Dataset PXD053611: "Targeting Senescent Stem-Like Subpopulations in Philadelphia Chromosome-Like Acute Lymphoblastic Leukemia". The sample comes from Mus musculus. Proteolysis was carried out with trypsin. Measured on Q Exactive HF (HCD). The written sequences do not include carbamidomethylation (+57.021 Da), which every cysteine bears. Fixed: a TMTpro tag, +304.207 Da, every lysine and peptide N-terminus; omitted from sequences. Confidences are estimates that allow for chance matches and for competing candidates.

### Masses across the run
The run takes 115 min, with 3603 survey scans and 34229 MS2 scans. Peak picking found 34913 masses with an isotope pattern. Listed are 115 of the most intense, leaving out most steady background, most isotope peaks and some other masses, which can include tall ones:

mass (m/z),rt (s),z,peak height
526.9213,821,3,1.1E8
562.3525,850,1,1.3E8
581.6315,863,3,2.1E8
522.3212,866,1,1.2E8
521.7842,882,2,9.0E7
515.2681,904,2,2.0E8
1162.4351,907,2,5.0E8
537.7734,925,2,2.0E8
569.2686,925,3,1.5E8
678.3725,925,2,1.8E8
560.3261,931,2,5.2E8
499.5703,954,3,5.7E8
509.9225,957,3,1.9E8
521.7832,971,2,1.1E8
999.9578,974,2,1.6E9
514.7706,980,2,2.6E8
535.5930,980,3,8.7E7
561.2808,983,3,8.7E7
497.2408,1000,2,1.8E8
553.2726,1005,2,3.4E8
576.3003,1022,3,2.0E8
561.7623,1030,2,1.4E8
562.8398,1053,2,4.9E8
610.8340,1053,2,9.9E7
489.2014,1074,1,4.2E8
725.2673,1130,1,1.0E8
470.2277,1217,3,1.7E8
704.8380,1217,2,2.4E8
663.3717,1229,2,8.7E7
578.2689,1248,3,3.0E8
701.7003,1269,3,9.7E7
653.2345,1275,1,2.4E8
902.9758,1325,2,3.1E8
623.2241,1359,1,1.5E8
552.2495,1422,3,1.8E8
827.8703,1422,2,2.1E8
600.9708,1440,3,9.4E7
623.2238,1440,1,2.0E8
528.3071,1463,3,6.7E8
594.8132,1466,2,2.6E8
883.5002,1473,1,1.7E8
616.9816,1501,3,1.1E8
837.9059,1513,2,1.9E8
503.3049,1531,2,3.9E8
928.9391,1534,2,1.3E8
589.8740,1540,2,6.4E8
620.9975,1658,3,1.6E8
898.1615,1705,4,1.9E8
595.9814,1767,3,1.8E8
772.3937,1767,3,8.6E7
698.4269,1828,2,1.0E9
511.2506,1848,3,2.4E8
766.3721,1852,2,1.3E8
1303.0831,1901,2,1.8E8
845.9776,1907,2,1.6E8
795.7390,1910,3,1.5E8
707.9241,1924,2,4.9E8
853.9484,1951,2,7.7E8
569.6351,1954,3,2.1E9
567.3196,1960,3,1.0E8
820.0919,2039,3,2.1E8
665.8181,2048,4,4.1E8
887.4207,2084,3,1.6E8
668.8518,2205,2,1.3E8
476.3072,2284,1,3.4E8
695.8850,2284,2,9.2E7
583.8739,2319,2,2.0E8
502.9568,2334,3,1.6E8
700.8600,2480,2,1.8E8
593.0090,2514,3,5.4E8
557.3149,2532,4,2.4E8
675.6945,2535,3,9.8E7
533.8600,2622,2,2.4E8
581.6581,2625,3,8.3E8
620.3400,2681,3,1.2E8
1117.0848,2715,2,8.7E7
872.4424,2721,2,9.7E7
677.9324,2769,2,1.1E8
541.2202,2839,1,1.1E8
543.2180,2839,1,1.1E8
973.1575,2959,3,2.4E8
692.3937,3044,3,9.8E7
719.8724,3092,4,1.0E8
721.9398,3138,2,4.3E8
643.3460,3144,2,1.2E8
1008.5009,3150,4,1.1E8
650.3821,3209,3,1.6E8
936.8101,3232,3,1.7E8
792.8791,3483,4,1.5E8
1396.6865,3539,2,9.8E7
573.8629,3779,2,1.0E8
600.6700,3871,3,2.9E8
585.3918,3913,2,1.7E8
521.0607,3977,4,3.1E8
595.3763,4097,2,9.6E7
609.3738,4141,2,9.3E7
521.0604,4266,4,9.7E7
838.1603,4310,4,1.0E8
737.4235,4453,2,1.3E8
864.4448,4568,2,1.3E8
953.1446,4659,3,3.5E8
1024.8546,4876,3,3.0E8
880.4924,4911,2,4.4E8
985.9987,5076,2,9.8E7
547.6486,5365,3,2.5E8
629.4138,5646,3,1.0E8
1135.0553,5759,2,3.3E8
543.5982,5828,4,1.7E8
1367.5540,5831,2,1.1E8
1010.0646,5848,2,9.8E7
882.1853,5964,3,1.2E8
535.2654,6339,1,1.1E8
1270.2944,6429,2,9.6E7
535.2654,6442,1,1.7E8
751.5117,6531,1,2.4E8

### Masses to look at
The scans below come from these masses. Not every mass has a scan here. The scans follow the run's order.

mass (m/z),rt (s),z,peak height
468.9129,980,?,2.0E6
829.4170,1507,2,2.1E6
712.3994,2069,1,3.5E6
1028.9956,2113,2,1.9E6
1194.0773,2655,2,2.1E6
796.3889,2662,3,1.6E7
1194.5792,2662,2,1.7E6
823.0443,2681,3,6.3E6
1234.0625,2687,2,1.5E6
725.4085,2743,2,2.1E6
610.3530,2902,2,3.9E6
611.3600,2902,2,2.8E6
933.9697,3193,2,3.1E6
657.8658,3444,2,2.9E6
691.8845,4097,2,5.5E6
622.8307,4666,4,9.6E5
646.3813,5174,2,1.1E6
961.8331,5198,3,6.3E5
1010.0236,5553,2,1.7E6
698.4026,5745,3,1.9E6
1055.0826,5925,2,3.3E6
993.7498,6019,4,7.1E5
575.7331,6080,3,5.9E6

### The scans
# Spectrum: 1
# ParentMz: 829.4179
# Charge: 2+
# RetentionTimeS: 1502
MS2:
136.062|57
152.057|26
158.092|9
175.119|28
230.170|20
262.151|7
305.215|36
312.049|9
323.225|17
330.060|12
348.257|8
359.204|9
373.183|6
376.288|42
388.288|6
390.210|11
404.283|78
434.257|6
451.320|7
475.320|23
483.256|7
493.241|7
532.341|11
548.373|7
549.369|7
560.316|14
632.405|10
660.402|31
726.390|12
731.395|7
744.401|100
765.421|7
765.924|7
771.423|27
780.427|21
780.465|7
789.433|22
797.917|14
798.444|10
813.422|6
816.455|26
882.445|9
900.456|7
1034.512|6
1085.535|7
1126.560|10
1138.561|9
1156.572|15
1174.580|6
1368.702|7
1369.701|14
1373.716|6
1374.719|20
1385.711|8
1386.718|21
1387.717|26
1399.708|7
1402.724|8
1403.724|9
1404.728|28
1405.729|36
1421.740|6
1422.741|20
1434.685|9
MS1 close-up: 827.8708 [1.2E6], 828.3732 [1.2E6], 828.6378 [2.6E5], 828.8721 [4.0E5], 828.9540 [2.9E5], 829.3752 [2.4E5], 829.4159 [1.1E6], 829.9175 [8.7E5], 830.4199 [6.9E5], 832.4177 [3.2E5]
Suggested sequence: VAGQSS(ph)PSGIQSR
Chance of being right: 95%
What each peak is: 175.12: y1, 262.15: y2, 390.21: y3, 560.32: y5, 744.40: y7, 404.28: b1, 475.32: b2, 532.34: b3, 660.40: b4, 158.09: y1-NH3, 373.18: y3-NH3, 726.39: y7-H2O, 813.42: y8-H3PO4, 900.46: y9-H3PO4, 1085.54: y11-H3PO4, 1156.57: y12-H3PO4, 816.46: b6-H3PO4, 376.29: a1, 632.41: a4, 780.43: prec-H3PO4++, 483.26: int. PSGIQ, 305.22: whole tag

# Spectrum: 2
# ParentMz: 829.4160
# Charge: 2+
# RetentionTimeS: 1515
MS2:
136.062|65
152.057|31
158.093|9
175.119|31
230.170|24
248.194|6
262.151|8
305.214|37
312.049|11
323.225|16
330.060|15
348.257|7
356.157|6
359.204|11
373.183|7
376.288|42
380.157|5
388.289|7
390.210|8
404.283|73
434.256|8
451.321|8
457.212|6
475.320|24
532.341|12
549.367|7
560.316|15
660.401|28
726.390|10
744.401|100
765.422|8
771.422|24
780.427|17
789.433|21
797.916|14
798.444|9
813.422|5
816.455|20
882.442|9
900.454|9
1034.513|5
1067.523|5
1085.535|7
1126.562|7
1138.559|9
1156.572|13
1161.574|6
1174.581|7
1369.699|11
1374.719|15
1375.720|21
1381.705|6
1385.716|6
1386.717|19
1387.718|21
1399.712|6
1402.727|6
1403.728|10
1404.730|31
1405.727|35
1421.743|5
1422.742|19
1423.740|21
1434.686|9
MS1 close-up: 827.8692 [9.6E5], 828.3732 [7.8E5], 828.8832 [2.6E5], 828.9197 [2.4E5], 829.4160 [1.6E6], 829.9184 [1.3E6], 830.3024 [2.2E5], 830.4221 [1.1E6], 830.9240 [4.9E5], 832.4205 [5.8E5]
The same precursor as scan 1 and at about the same time. Shared peaks include that scan's b2, b3, b4, y1, y2, y3, y5 and y7.
Suggested sequence: VAGQSS(ph)PSGIQSR
Chance of being right: 95%
What each peak is: 175.12: y1, 262.15: y2, 390.21: y3, 560.32: y5, 744.40: y7, 404.28: b1, 475.32: b2, 532.34: b3, 660.40: b4, 158.09: y1-NH3, 373.18: y3-NH3, 726.39: y7-H2O, 813.42: y8-H3PO4, 900.45: y9-H3PO4, 1085.54: y11-H3PO4, 1156.57: y12-H3PO4, 816.46: b6-H3PO4, 376.29: a1, 780.43: prec-H3PO4++, 305.21: whole tag

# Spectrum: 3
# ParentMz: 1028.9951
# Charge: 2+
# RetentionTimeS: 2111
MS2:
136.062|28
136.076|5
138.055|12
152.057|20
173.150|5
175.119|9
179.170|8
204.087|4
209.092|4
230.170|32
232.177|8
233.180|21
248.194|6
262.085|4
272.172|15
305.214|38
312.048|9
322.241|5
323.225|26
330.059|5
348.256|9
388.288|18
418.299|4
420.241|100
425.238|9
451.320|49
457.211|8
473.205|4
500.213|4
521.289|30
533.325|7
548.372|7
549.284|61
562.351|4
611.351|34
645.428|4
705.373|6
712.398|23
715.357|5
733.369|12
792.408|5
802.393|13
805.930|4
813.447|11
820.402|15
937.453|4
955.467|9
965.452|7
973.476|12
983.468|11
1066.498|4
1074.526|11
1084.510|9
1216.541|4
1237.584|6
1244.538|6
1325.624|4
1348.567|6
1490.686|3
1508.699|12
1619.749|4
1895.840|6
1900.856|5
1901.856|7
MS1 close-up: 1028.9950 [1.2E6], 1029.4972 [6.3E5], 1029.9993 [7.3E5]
Suggested sequence: DEPSSYTCTTCK
Chance of being right: 99%
What each peak is: 451.32: y1, 611.35: y2, 712.40: y3, 813.45: y4, 973.48: y5, 1074.53: y6, 1237.58: y7, 1508.70: y10, 420.24: b1, 549.28: b2, 733.37: b4, 820.40: b5, 983.47: b6, 1084.51: b7, 1244.54: b8, 955.47: y5-H2O, 1490.69: y10-H2O, 1619.75: y11-H2O, 715.36: b4-H2O, 802.39: b5-H2O, 965.45: b6-H2O, 1066.50: b7-H2O, 521.29: a2, 705.37: a4, 792.41: a5, 1216.54: a8, 262.09: int. TC, 136.08: Y immonium, 305.21: whole tag

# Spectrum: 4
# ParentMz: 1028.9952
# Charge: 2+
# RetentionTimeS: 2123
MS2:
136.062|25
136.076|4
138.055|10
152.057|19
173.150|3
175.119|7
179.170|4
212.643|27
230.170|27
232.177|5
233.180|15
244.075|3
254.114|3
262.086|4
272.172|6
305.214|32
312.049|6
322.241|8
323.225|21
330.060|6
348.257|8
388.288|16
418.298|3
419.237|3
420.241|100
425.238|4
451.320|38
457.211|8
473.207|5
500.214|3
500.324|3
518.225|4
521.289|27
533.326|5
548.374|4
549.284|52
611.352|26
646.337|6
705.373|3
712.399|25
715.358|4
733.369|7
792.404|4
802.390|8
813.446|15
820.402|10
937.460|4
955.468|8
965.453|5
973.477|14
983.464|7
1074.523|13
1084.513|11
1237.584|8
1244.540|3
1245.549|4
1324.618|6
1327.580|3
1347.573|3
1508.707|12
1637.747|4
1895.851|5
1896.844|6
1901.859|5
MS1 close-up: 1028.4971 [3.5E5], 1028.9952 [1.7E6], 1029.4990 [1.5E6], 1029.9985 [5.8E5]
The same precursor as scan 3 and at about the same time. Recurring here: that scan's y1, y2, y3, y4, y5, y6, y7 and y10.
Suggested sequence: DEPSSYTCTTCK
Chance of being right: 99%
What each peak is: 451.32: y1, 611.35: y2, 712.40: y3, 813.45: y4, 973.48: y5, 1074.52: y6, 1237.58: y7, 1324.62: y8, 1508.71: y10, 1637.75: y11, 420.24: b1, 549.28: b2, 646.34: b3, 733.37: b4, 820.40: b5, 983.46: b6, 1084.51: b7, 1244.54: b8, 955.47: y5-H2O, 715.36: b4-H2O, 802.39: b5-H2O, 965.45: b6-H2O, 1327.58: b9-H2O, 521.29: a2, 705.37: a4, 792.40: a5, 244.08: int. TC-H2O, 262.09: int. TC, 136.08: Y immonium, 305.21: whole tag, 1245.55: b8 13C

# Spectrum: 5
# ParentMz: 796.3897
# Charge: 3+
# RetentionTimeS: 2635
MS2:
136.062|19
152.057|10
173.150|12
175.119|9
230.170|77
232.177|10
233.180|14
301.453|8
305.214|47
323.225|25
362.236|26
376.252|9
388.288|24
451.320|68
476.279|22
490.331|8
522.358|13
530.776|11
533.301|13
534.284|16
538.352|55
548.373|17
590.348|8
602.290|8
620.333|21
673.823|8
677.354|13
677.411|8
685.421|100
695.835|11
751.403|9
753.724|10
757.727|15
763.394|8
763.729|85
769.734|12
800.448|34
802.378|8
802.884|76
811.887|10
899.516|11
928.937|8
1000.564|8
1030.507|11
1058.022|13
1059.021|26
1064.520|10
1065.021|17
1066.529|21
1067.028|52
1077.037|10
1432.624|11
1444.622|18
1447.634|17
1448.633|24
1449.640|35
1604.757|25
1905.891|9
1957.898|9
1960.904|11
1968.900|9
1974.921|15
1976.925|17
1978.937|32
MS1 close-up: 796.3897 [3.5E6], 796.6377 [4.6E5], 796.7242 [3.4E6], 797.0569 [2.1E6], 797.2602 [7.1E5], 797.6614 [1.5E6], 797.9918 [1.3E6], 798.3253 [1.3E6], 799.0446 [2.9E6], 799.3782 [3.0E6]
Suggested sequence: GNGSGGS(ph)RENSTVDFSK
Chance of being right: 65%
Alternatives: GNGSGGSRENS(ph)TVDFSK [35%]
The peaks do not settle the modification site.
What each peak is for the first candidate: 451.32: y1, 538.35: y2, 685.42: y3, 800.45: y4, 899.52: y5, 1000.56: y6, 362.24: b1, 476.28: b2, 533.30: b3, 620.33: b4, 677.35: b5, 695.84: b12-H3PO4++, 1604.76: b14-H3PO4, 802.88: b14-H3PO4++, 763.73: prec-H3PO4+++, 305.21: whole tag

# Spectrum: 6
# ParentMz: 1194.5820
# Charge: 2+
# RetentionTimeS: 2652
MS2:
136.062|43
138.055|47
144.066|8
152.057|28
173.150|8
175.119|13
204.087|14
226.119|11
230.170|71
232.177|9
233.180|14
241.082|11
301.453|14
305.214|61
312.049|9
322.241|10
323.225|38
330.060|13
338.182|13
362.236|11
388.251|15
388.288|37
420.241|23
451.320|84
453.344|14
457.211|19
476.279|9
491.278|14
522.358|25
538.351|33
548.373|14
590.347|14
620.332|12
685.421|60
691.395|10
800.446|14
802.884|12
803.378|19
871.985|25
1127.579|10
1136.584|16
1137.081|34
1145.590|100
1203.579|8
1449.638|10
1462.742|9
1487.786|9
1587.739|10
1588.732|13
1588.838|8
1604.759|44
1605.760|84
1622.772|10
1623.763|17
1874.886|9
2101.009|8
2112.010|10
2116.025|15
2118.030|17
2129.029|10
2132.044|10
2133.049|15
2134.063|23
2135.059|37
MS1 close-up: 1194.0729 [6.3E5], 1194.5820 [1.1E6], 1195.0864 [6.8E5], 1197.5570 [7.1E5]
Suggested sequence: GNGSGGSRENST(ph)VDFSK picked at isotope +1
Chance of being right: 30%
Alternatives: GNGSGGSRENS(ph)TVDFSK picked at isotope +1 [30%]; GNGSGGS(ph)RENSTVDFSK picked at isotope +1 [25%]
The peaks do not settle the modification site.
What each peak is for the first candidate: 451.32: y1, 538.35: y2, 685.42: y3, 800.45: y4, 362.24: b1, 476.28: b2, 620.33: b4, 1604.76: b14-H3PO4, 802.88: b14-H3PO4++, 305.21: whole tag, 1605.76: b14-H3PO4 13C

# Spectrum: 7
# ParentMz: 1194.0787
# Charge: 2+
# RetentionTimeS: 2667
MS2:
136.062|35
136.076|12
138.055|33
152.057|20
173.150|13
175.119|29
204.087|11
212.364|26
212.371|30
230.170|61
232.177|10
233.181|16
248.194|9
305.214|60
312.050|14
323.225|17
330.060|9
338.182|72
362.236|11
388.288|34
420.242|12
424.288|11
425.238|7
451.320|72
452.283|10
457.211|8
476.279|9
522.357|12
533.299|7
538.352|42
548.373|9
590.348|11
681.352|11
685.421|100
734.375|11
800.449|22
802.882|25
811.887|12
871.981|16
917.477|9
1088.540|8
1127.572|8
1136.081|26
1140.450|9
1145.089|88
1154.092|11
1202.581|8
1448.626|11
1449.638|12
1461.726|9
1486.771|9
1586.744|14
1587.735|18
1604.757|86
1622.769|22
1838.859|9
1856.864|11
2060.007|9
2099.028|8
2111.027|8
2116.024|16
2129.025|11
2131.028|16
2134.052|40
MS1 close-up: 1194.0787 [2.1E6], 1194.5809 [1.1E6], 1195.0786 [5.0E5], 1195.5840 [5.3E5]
Suggested sequence: GNGSGGS(ph)RENSTVDFSK
Chance of being right: 80%
Alternatives: GNGS(ph)GGSRENSTVDFSK [10%]
The peaks do not settle the modification site.
What each peak is for the first candidate: 451.32: y1, 538.35: y2, 685.42: y3, 800.45: y4, 1486.77: y10, 362.24: b1, 476.28: b2, 533.30: b3, 734.38: b6, 1088.54: b9-H3PO4, 1202.58: b10-H3PO4, 1604.76: b14-H3PO4, 802.88: b14-H3PO4++, 1838.86: b16-H3PO4, 1145.09: prec-H3PO4++, 305.21: whole tag

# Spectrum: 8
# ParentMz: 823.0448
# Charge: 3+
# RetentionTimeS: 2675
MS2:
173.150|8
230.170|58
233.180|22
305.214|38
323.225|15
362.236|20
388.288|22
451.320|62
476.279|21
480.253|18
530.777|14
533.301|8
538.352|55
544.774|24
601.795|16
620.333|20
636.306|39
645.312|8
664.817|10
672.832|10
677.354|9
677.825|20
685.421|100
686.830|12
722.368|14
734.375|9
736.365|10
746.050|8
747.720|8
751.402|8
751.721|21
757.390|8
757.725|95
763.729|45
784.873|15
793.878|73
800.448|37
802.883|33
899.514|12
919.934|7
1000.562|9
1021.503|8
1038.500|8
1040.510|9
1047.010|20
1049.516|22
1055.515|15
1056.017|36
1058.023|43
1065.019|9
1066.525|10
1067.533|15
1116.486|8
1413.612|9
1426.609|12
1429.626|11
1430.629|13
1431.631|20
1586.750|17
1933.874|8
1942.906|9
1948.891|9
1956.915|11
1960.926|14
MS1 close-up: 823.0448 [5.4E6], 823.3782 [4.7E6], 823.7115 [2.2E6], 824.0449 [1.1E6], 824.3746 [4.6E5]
Suggested sequence: GNGSGGS(ph)RENS(ph)TVDFSK
Chance of being right: 70%
Alternatives: GNGSGGS(ph)RENST(ph)VDFSK [30%]
The peaks do not settle the modification site.
What each peak is for the first candidate: 451.32: y1, 538.35: y2, 685.42: y3, 800.45: y4, 899.51: y5, 1000.56: y6, 362.24: b1, 476.28: b2, 533.30: b3, 620.33: b4, 677.35: b5, 734.38: b6, 480.25: b8-H3PO4++, 544.77: b9-H3PO4++, 601.80: b10-H3PO4++, 305.21: whole tag

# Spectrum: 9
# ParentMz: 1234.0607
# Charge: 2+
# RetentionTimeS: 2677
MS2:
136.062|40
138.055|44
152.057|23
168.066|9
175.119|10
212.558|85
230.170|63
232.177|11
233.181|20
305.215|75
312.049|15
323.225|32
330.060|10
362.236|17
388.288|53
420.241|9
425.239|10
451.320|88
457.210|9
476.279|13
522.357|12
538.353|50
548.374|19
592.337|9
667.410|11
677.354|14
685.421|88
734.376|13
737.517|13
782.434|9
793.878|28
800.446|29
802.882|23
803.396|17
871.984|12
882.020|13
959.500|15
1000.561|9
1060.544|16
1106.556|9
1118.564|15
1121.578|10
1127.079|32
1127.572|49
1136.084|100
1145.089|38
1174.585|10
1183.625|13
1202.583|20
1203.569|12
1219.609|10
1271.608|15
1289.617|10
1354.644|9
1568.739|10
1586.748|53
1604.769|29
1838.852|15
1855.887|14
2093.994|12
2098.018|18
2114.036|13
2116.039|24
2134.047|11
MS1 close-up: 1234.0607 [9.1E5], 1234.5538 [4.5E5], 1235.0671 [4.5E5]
Suggested sequence: GNGSGGSRENS(ph)T(ph)VDFSK
Chance of being right: 60%
Alternatives: GNGSGGS(ph)RENS(ph)TVDFSK [25%]; GNGSGGS(ph)RENST(ph)VDFSK [15%]
The peaks do not settle the modification site.
What each peak is for the first candidate: 451.32: y1, 538.35: y2, 685.42: y3, 800.45: y4, 362.24: b1, 476.28: b2, 677.35: b5, 734.38: b6, 1106.56: b9, 667.41: y3-H2O, 782.43: y4-H2O, 803.40: b7-H2O, 959.50: b8-H2O, 1202.58: b10-H2O, 1203.57: b10-NH3, 1289.62: b11-H3PO4, 305.22: whole tag

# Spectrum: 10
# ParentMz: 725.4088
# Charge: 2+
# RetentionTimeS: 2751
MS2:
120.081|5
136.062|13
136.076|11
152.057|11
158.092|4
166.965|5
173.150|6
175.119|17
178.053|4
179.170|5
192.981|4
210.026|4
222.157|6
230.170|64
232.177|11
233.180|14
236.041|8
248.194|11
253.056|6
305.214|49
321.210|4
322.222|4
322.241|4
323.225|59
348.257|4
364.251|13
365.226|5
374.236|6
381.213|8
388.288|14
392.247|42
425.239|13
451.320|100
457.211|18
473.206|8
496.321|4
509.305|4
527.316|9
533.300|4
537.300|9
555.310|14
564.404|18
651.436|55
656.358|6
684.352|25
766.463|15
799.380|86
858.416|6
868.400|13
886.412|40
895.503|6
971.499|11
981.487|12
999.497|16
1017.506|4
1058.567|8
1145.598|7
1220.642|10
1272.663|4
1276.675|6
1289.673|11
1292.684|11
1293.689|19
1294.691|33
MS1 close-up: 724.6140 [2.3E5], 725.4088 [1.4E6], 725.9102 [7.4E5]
Suggested sequence: SYEDSIK
Chance of being right: 99%
What each peak is: 451.32: y1, 564.40: y2, 651.44: y3, 766.46: y4, 895.50: y5, 1058.57: y6, 392.25: b1, 555.31: b2, 684.35: b3, 799.38: b4, 886.41: b5, 999.50: b6, 537.30: b2-H2O, 868.40: b5-H2O, 981.49: b6-H2O, 364.25: a1, 527.32: a2, 656.36: a3, 858.42: a5, 971.50: a6, 136.08: Y immonium, 305.21: whole tag

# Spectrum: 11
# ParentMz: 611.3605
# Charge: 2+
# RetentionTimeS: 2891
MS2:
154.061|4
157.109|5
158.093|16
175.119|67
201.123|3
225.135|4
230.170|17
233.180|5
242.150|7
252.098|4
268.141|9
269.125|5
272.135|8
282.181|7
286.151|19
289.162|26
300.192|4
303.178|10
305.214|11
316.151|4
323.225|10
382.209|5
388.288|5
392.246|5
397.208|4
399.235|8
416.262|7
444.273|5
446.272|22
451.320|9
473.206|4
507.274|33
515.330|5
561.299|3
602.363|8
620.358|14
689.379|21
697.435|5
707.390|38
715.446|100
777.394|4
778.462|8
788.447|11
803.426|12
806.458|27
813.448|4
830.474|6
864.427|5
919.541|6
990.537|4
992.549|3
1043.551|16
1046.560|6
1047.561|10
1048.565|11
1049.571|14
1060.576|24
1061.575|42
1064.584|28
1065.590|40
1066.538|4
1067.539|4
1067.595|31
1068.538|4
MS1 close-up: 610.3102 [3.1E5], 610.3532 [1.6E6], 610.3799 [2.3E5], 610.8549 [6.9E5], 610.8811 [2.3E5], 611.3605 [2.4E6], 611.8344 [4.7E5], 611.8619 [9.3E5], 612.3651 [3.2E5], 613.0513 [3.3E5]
Suggested sequence: SEVSVLQR
Chance of being right: 55%
Alternatives: ESVSVLQR [20%]
These differ by one swap of neighbours.
What each peak is for the first candidate: 175.12: y1, 303.18: y2, 416.26: y3, 515.33: y4, 602.36: y5, 830.47: y7, 392.25: b1, 620.36: b3, 707.39: b4, 806.46: b5, 919.54: b6, 157.11: y1-H2O, 158.09: y1-NH3, 286.15: y2-NH3, 399.24: y3-NH3, 813.45: y7-NH3, 689.38: b4-H2O, 788.45: b5-H2O, 778.46: a5, 282.18: int. SVL-H2O, 300.19: int. SVL, 316.15: int. EVS, 305.21: whole tag

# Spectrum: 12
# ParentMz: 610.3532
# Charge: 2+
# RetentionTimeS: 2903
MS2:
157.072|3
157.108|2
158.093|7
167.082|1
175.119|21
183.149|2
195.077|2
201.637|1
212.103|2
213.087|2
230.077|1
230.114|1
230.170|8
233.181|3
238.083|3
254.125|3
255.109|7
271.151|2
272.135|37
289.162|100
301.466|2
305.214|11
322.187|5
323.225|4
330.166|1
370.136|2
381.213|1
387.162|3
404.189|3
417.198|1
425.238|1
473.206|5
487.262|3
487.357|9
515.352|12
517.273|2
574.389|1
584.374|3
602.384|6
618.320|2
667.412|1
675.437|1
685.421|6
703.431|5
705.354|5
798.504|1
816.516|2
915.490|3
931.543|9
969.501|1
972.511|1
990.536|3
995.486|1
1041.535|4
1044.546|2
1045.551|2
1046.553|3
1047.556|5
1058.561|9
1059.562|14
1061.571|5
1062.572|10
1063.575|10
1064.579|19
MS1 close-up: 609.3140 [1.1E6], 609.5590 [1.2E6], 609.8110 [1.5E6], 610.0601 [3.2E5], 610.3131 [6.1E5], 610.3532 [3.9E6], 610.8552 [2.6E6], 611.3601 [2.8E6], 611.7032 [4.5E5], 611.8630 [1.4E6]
Suggested sequence: not identified

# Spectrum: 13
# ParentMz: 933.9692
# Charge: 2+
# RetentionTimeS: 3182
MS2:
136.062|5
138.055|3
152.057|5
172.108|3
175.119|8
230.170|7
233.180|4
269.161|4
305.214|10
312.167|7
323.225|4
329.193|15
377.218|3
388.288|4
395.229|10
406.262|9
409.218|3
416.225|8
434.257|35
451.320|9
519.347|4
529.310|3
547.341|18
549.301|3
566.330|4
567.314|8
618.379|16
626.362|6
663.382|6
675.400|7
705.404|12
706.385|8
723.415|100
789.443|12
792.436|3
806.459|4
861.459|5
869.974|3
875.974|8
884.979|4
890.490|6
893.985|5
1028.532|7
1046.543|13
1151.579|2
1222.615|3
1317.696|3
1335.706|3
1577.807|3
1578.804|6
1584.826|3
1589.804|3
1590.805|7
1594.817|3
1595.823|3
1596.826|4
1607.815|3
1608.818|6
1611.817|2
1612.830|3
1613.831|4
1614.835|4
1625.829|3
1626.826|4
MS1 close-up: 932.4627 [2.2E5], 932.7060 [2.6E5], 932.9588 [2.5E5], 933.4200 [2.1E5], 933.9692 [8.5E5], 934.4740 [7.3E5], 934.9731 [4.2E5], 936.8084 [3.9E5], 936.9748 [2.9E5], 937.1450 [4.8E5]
Suggested sequence: ELAGNTSS(ph)PPLSPGR
Chance of being right: 95%
What each peak is: 175.12: y1, 329.19: y3, 416.23: y4, 529.31: y5, 626.36: y6, 723.42: y7, 434.26: b1, 547.34: b2, 618.38: b3, 675.40: b4, 789.44: b5, 890.49: b6, 312.17: y3-NH3, 705.40: y7-H2O, 706.39: y7-NH3, 792.44: y8-H3PO4, 1151.58: y12-H3PO4, 1222.62: y13-H3PO4, 1335.71: y14-H3PO4, 1046.54: b8-H3PO4, 406.26: a1, 519.35: a2, 884.98: prec-H3PO4++, 395.23: int. PPLS, 549.30: int. PPLSPG, 305.21: whole tag

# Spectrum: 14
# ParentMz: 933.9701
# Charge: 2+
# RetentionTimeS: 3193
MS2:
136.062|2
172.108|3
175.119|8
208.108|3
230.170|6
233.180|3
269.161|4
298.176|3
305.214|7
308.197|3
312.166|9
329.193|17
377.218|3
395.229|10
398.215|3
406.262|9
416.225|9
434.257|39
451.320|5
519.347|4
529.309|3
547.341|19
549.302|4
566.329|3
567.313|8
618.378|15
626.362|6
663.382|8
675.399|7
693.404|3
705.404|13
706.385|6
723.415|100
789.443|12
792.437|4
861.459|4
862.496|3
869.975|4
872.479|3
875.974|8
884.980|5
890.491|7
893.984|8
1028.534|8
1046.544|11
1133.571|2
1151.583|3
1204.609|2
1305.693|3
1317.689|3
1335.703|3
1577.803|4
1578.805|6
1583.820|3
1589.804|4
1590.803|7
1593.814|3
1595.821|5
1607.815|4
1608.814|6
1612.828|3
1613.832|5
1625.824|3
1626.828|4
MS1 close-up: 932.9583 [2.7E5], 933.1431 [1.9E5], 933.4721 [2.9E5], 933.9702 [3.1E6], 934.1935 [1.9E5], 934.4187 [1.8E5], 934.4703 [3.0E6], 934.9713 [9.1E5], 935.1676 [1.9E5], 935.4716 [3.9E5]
Same precursor as scan 13 and at about the same time. Shared peaks include scan 13's b5, b6, y1, y3, y4, y5, y6 and y7.
Suggested sequence: ELAGNTSS(ph)PPLSPGR
Chance of being right: 95%
What each peak is: 175.12: y1, 329.19: y3, 416.23: y4, 529.31: y5, 626.36: y6, 723.42: y7, 434.26: b1, 547.34: b2, 618.38: b3, 675.40: b4, 789.44: b5, 890.49: b6, 312.17: y3-NH3, 398.22: y4-H2O, 705.40: y7-H2O, 706.39: y7-NH3, 792.44: y8-H3PO4, 1151.58: y12-H3PO4, 1335.70: y14-H3PO4, 872.48: b6-H2O, 1046.54: b8-H3PO4, 406.26: a1, 519.35: a2, 862.50: a6, 884.98: prec-H3PO4++, 298.18: int. PLS, 308.20: int. PPL, 395.23: int. PPLS, 549.30: int. PPLSPG, 305.21: whole tag

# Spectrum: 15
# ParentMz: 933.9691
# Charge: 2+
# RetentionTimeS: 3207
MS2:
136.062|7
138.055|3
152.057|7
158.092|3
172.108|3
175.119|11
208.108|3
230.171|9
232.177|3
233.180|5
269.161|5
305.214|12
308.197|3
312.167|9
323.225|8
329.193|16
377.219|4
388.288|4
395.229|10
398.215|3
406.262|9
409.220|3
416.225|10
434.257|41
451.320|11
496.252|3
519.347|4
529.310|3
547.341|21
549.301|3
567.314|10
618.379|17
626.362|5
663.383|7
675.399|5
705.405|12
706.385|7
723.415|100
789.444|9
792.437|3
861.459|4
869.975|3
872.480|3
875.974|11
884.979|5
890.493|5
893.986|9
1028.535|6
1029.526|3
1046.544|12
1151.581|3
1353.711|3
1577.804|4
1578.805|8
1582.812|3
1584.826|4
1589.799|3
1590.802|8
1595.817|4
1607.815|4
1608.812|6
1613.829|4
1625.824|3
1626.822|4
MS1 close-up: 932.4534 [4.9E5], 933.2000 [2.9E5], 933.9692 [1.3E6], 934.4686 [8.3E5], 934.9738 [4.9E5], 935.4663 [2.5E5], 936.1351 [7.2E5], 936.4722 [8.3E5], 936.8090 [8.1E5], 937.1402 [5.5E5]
Same precursor as scan 13 and at about the same time. Recurring here: scan 13's b5, b6, y1, y3, y4, y5, y6 and y7.
Suggested sequence: ELAGNTSS(ph)PPLSPGR
Chance of being right: 95%
What each peak is: 175.12: y1, 329.19: y3, 416.23: y4, 529.31: y5, 626.36: y6, 723.42: y7, 434.26: b1, 547.34: b2, 618.38: b3, 675.40: b4, 789.44: b5, 890.49: b6, 158.09: y1-NH3, 312.17: y3-NH3, 398.22: y4-H2O, 705.41: y7-H2O, 706.39: y7-NH3, 792.44: y8-H3PO4, 1151.58: y12-H3PO4, 872.48: b6-H2O, 1046.54: b8-H3PO4, 406.26: a1, 519.35: a2, 884.98: prec-H3PO4++, 308.20: int. PPL, 395.23: int. PPLS, 549.30: int. PPLSPG, 305.21: whole tag

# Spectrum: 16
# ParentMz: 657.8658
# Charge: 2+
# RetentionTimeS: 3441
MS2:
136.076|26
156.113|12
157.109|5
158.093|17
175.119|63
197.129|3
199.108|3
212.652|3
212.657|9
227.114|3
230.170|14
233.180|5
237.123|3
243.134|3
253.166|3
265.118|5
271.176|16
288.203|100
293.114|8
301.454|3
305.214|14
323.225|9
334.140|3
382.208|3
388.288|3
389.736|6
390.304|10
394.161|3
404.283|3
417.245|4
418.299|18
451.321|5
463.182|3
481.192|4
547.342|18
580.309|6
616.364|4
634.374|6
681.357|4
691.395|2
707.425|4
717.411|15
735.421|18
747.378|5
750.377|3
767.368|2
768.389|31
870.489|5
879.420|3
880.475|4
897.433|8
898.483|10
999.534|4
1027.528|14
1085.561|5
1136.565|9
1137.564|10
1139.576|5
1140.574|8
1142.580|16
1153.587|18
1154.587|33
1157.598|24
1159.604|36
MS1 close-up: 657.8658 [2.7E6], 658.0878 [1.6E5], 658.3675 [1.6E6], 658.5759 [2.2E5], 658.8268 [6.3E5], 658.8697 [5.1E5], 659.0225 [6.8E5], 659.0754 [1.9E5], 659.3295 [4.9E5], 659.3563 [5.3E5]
Suggested sequence: LESTYEIR
Chance of being right: 99%
What each peak is: 175.12: y1, 288.20: y2, 417.25: y3, 580.31: y4, 681.36: y5, 768.39: y6, 897.43: y7, 418.30: b1, 547.34: b2, 634.37: b3, 735.42: b4, 898.48: b5, 1027.53: b6, 157.11: y1-H2O, 158.09: y1-NH3, 271.18: y2-NH3, 750.38: y6-H2O, 879.42: y7-H2O, 616.36: b3-H2O, 717.41: b4-H2O, 880.48: b5-H2O, 390.30: a1, 707.43: a4, 870.49: a5, 999.53: a6, 237.12: int. TY-CO, 243.13: int. EI, 265.12: int. TY, 293.11: int. YE, 394.16: int. TYE, 481.19: int. ESTY, 136.08: Y immonium, 305.21: whole tag

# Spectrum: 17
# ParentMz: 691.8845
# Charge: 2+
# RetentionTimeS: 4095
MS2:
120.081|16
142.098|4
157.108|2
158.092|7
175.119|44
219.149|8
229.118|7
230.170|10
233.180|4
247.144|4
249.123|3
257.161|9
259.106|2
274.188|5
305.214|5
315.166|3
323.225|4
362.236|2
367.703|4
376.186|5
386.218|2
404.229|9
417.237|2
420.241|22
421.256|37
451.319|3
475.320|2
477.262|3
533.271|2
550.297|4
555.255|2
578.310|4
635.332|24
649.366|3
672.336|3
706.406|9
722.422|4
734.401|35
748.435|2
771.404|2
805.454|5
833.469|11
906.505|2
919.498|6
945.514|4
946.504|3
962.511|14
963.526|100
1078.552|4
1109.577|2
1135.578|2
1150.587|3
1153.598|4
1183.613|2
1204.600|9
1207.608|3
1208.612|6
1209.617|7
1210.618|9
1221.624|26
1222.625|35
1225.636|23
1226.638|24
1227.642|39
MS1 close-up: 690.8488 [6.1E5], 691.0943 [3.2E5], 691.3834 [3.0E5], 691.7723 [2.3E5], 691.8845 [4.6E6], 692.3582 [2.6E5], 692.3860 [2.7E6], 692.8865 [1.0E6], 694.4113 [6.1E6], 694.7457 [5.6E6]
Suggested sequence: DGTGVVEFVR
Chance of being right: 99%
What each peak is: 175.12: y1, 274.19: y2, 421.26: y3, 550.30: y4, 649.37: y5, 748.44: y6, 805.45: y7, 906.51: y8, 963.53: y9, 420.24: b1, 477.26: b2, 578.31: b3, 635.33: b4, 734.40: b5, 833.47: b6, 962.51: b7, 1109.58: b8, 157.11: y1-H2O, 158.09: y1-NH3, 257.16: y2-NH3, 404.23: y3-NH3, 533.27: y4-NH3, 945.51: y9-H2O, 946.50: y9-NH3, 706.41: a5, 219.15: int. FV-CO, 229.12: int. VE, 247.14: int. FV, 315.17: int. GTGV, 376.19: int. VEF, 120.08: F immonium, 305.21: whole tag

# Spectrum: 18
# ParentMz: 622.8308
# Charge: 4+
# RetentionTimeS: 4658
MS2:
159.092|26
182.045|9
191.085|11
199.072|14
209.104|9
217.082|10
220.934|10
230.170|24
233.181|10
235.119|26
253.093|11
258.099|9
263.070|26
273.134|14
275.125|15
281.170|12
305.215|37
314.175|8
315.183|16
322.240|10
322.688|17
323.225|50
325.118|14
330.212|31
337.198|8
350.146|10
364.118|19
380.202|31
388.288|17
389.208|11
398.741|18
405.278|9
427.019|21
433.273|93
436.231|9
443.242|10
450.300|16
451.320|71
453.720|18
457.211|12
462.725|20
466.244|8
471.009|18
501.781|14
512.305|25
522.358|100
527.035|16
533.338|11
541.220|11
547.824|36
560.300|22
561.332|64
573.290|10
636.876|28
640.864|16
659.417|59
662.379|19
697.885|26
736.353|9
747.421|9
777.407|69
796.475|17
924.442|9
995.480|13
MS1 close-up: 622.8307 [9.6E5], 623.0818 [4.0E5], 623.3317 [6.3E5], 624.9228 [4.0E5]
Suggested sequence: QQTDM(ox)AVNWAGGLHHAK
Chance of being right: 99%
What each peak is: 451.32: y1, 522.36: y2, 659.42: y3, 330.21: y3++, 796.48: y4, 398.74: y4++, 512.31: y7++, 547.82: y8++, 640.86: y9++, 697.89: y10++, 747.42: y11++, 433.27: b1, 561.33: b2, 662.38: b3, 777.41: b4, 924.44: b5, 995.48: b6, 405.28: a1, 533.34: a2, 199.07: int. TD-H2O, 209.10: int. HA, 217.08: int. TD, 263.07: int. DM(ox), 275.13: int. HH, 364.12: int. TDM(ox), 159.09: W immonium, 305.22: whole tag

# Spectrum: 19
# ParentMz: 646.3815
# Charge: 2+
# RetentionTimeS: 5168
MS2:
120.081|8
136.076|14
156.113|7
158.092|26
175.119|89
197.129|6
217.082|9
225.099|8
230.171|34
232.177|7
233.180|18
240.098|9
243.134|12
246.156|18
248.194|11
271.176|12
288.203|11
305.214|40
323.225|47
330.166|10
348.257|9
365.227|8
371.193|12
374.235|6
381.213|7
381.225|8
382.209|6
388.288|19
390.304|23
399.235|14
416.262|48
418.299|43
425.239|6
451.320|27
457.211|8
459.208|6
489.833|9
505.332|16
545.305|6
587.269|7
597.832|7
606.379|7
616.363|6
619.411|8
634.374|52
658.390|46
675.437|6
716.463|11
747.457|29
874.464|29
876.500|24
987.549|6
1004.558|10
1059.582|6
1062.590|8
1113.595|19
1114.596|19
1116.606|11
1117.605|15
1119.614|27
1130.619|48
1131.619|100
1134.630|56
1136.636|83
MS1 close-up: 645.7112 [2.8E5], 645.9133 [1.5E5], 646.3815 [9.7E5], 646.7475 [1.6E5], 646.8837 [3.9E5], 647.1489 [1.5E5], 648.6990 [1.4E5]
Suggested sequence: LSELEQLR
Chance of being right: 99%
What each peak is: 175.12: y1, 288.20: y2, 416.26: y3, 545.31: y4, 658.39: y5, 874.46: y7, 418.30: b1, 505.33: b2, 634.37: b3, 747.46: b4, 876.50: b5, 1004.56: b6, 158.09: y1-NH3, 271.18: y2-NH3, 399.24: y3-NH3, 616.36: b3-H2O, 390.30: a1, 606.38: a3, 330.17: int. SEL, 371.19: int. LEQ, 459.21: int. SELE, 305.21: whole tag

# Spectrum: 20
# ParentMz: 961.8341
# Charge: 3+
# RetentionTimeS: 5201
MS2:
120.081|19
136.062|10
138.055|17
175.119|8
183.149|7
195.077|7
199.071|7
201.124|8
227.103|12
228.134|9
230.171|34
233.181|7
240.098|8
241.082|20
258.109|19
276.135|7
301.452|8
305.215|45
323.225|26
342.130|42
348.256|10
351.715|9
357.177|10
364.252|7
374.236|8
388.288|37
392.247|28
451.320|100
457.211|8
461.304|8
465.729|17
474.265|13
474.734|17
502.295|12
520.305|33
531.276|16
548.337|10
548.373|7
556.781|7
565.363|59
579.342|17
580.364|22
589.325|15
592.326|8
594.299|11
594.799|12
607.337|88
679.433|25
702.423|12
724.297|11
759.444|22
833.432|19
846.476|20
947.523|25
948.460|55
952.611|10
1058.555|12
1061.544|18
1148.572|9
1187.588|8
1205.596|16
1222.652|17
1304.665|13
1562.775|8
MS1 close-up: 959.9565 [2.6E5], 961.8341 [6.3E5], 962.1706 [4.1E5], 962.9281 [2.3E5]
Suggested sequence: SQSPEDLSGVQEVFQTSGHNK picked at isotope +1
Chance of being right: 99%
What each peak is: 451.32: y1, 565.36: y2, 702.42: y3, 351.72: y3++, 759.44: y4, 846.48: y5, 947.52: y6, 474.27: y6++, 1222.65: y8, 392.25: b1, 520.31: b2, 607.34: b3, 833.43: b5, 948.46: b6, 1061.54: b7, 1148.57: b8, 1205.60: b9, 1304.67: b10, 548.34: y2-NH3, 1058.56: y7-NH3, 502.30: b2-H2O, 589.33: b3-H2O, 1187.59: b9-H2O, 364.25: a1, 579.34: a3, 201.12: int. LS, 227.10: int. PE, 228.13: int. VQ, 240.10: int. QE-H2O, 258.11: int. QE, 276.14: int. FQ, 342.13: int. PED, 357.18: int. VQE, 120.08: F immonium, 305.22: whole tag

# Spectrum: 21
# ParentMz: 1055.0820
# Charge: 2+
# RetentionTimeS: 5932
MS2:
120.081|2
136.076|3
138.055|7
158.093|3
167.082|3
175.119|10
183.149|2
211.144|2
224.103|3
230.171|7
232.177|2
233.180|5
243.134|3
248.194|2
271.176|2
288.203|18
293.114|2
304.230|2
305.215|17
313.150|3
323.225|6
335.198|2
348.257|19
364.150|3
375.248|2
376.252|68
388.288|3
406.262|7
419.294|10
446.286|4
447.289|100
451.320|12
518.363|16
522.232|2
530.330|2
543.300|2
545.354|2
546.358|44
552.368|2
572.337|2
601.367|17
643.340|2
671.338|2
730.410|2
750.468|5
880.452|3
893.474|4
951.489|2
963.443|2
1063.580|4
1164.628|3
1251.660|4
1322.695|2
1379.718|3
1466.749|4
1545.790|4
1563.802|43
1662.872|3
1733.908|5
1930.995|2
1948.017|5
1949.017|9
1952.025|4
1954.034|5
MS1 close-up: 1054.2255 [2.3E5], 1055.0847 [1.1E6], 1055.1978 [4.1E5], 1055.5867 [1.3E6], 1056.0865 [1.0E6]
Suggested sequence: AAVPSGASTGIYEALELR
Chance of being right: 99%
What each peak is: 175.12: y1, 288.20: y2, 530.33: y4, 601.37: y5, 730.41: y6, 893.47: y7, 1063.58: y9, 1164.63: y10, 1251.66: y11, 1322.70: y12, 1379.72: y13, 1466.75: y14, 1563.80: y15, 1662.87: y16, 1733.91: y17, 376.25: b1, 447.29: b2, 546.36: b3, 158.09: y1-NH3, 271.18: y2-NH3, 1545.79: y15-H2O, 348.26: a1, 419.29: a2, 518.36: a3, 243.13: int. LE, 293.11: int. YE, 313.15: int. PSGA, 364.15: int. YEA, 136.08: Y immonium, 305.22: whole tag

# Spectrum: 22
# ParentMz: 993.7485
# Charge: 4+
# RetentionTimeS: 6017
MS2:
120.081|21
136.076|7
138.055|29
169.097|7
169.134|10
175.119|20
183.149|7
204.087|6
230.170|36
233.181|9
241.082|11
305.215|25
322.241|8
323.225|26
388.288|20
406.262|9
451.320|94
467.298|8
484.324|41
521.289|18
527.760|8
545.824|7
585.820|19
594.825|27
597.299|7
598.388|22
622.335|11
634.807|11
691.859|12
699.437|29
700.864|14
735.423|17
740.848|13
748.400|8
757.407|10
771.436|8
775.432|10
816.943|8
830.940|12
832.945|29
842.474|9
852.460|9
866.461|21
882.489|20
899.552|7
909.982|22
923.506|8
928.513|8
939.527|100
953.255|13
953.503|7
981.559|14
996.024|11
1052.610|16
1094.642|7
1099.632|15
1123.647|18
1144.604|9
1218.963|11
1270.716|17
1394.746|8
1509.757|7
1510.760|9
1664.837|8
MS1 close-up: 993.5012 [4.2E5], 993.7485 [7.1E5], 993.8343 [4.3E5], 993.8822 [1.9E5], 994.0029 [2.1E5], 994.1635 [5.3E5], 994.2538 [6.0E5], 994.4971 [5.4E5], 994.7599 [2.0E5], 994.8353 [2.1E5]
Suggested sequence: TDTLFVLPSRDDAT(ph)PVRDEPM(ox)DAESITFK picked at isotope +1
Chance of being right: 70%
Alternatives: TDTLFVLPSRDDAT(ph)P(ox)VRDEPMDAESITFK picked at isotope +1 [15%]; TDTLFVLPSRDDAT(ph)PVRDEP(ox)MDAESITFK picked at isotope +1 [15%]
The peaks do not settle the modification site.
What each peak is for the first candidate: 451.32: y1, 598.39: y2, 699.44: y3, 899.55: y5, 1099.63: y7, 406.26: b1, 521.29: b2, 622.34: b3, 735.42: b4, 882.49: b5, 981.56: b6, 1094.64: b7, 775.43: b11++, 832.95: b12++, 1394.75: y10-CH4SO, 909.98: b14-H3PO4++, 597.30: int. PVRDE, 120.08: F immonium, 305.22: whole tag

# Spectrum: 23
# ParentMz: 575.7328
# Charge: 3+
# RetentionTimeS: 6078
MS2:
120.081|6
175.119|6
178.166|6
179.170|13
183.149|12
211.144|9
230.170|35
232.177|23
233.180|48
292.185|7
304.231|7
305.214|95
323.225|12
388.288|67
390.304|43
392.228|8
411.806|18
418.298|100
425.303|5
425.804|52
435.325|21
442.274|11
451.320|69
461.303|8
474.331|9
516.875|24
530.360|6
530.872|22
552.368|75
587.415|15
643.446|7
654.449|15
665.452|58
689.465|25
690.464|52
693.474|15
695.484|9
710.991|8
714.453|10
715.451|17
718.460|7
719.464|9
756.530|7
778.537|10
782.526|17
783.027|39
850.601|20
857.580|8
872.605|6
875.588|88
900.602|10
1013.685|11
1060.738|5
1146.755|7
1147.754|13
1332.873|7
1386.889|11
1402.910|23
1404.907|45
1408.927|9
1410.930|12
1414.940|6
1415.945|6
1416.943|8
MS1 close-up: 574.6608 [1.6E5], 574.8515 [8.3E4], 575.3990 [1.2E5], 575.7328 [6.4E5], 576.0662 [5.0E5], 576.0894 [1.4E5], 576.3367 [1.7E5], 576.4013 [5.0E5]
Suggested sequence: LKPILTK
Chance of being right: 99%
What each peak is: 451.32: y1, 552.37: y2, 665.45: y3, 778.54: y4, 875.59: y5, 654.45: y6++, 418.30: b1, 850.60: b2, 425.80: b2++, 474.33: b3++, 1060.74: b4, 530.87: b4++, 587.42: b5++, 857.58: y5-H2O, 390.30: a1, 183.15: int. PI-CO, 211.14: int. PI, 530.36: int. KP, 643.45: int. KPI, 756.53: int. KPIL, 305.21: whole tag

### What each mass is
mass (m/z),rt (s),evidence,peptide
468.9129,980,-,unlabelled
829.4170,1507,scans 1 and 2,VAGQSS(ph)PSGIQSR
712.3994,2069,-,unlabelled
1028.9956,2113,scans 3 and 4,DEPSSYTCTTCK
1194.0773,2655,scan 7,GNGSGGS(ph)RENSTVDFSK (site uncertain)
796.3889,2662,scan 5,GNGSGGS(ph)RENSTVDFSK (site uncertain)
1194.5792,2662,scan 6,GNGSGGSRENST(ph)VDFSK picked at isotope +1 (site uncertain)
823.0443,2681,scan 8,GNGSGGS(ph)RENS(ph)TVDFSK (site uncertain)
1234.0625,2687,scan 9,GNGSGGSRENS(ph)T(ph)VDFSK (site uncertain)
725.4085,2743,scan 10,SYEDSIK
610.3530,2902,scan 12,unlabelled
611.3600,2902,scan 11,SEVSVLQR (uncertain)
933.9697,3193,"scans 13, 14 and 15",ELAGNTSS(ph)PPLSPGR
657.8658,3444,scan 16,LESTYEIR
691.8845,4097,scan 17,DGTGVVEFVR
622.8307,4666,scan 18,QQTDM(ox)AVNWAGGLHHAK
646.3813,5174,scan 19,LSELEQLR
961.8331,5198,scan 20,SQSPEDLSGVQEVFQTSGHNK picked at isotope +1
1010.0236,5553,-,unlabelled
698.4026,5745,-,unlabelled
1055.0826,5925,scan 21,AAVPSGASTGIYEALELR
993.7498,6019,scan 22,TDTLFVLPSRDDAT(ph)PVRDEPM(ox)DAESITFK picked at isotope +1 (site uncertain)
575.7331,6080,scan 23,LKPILTK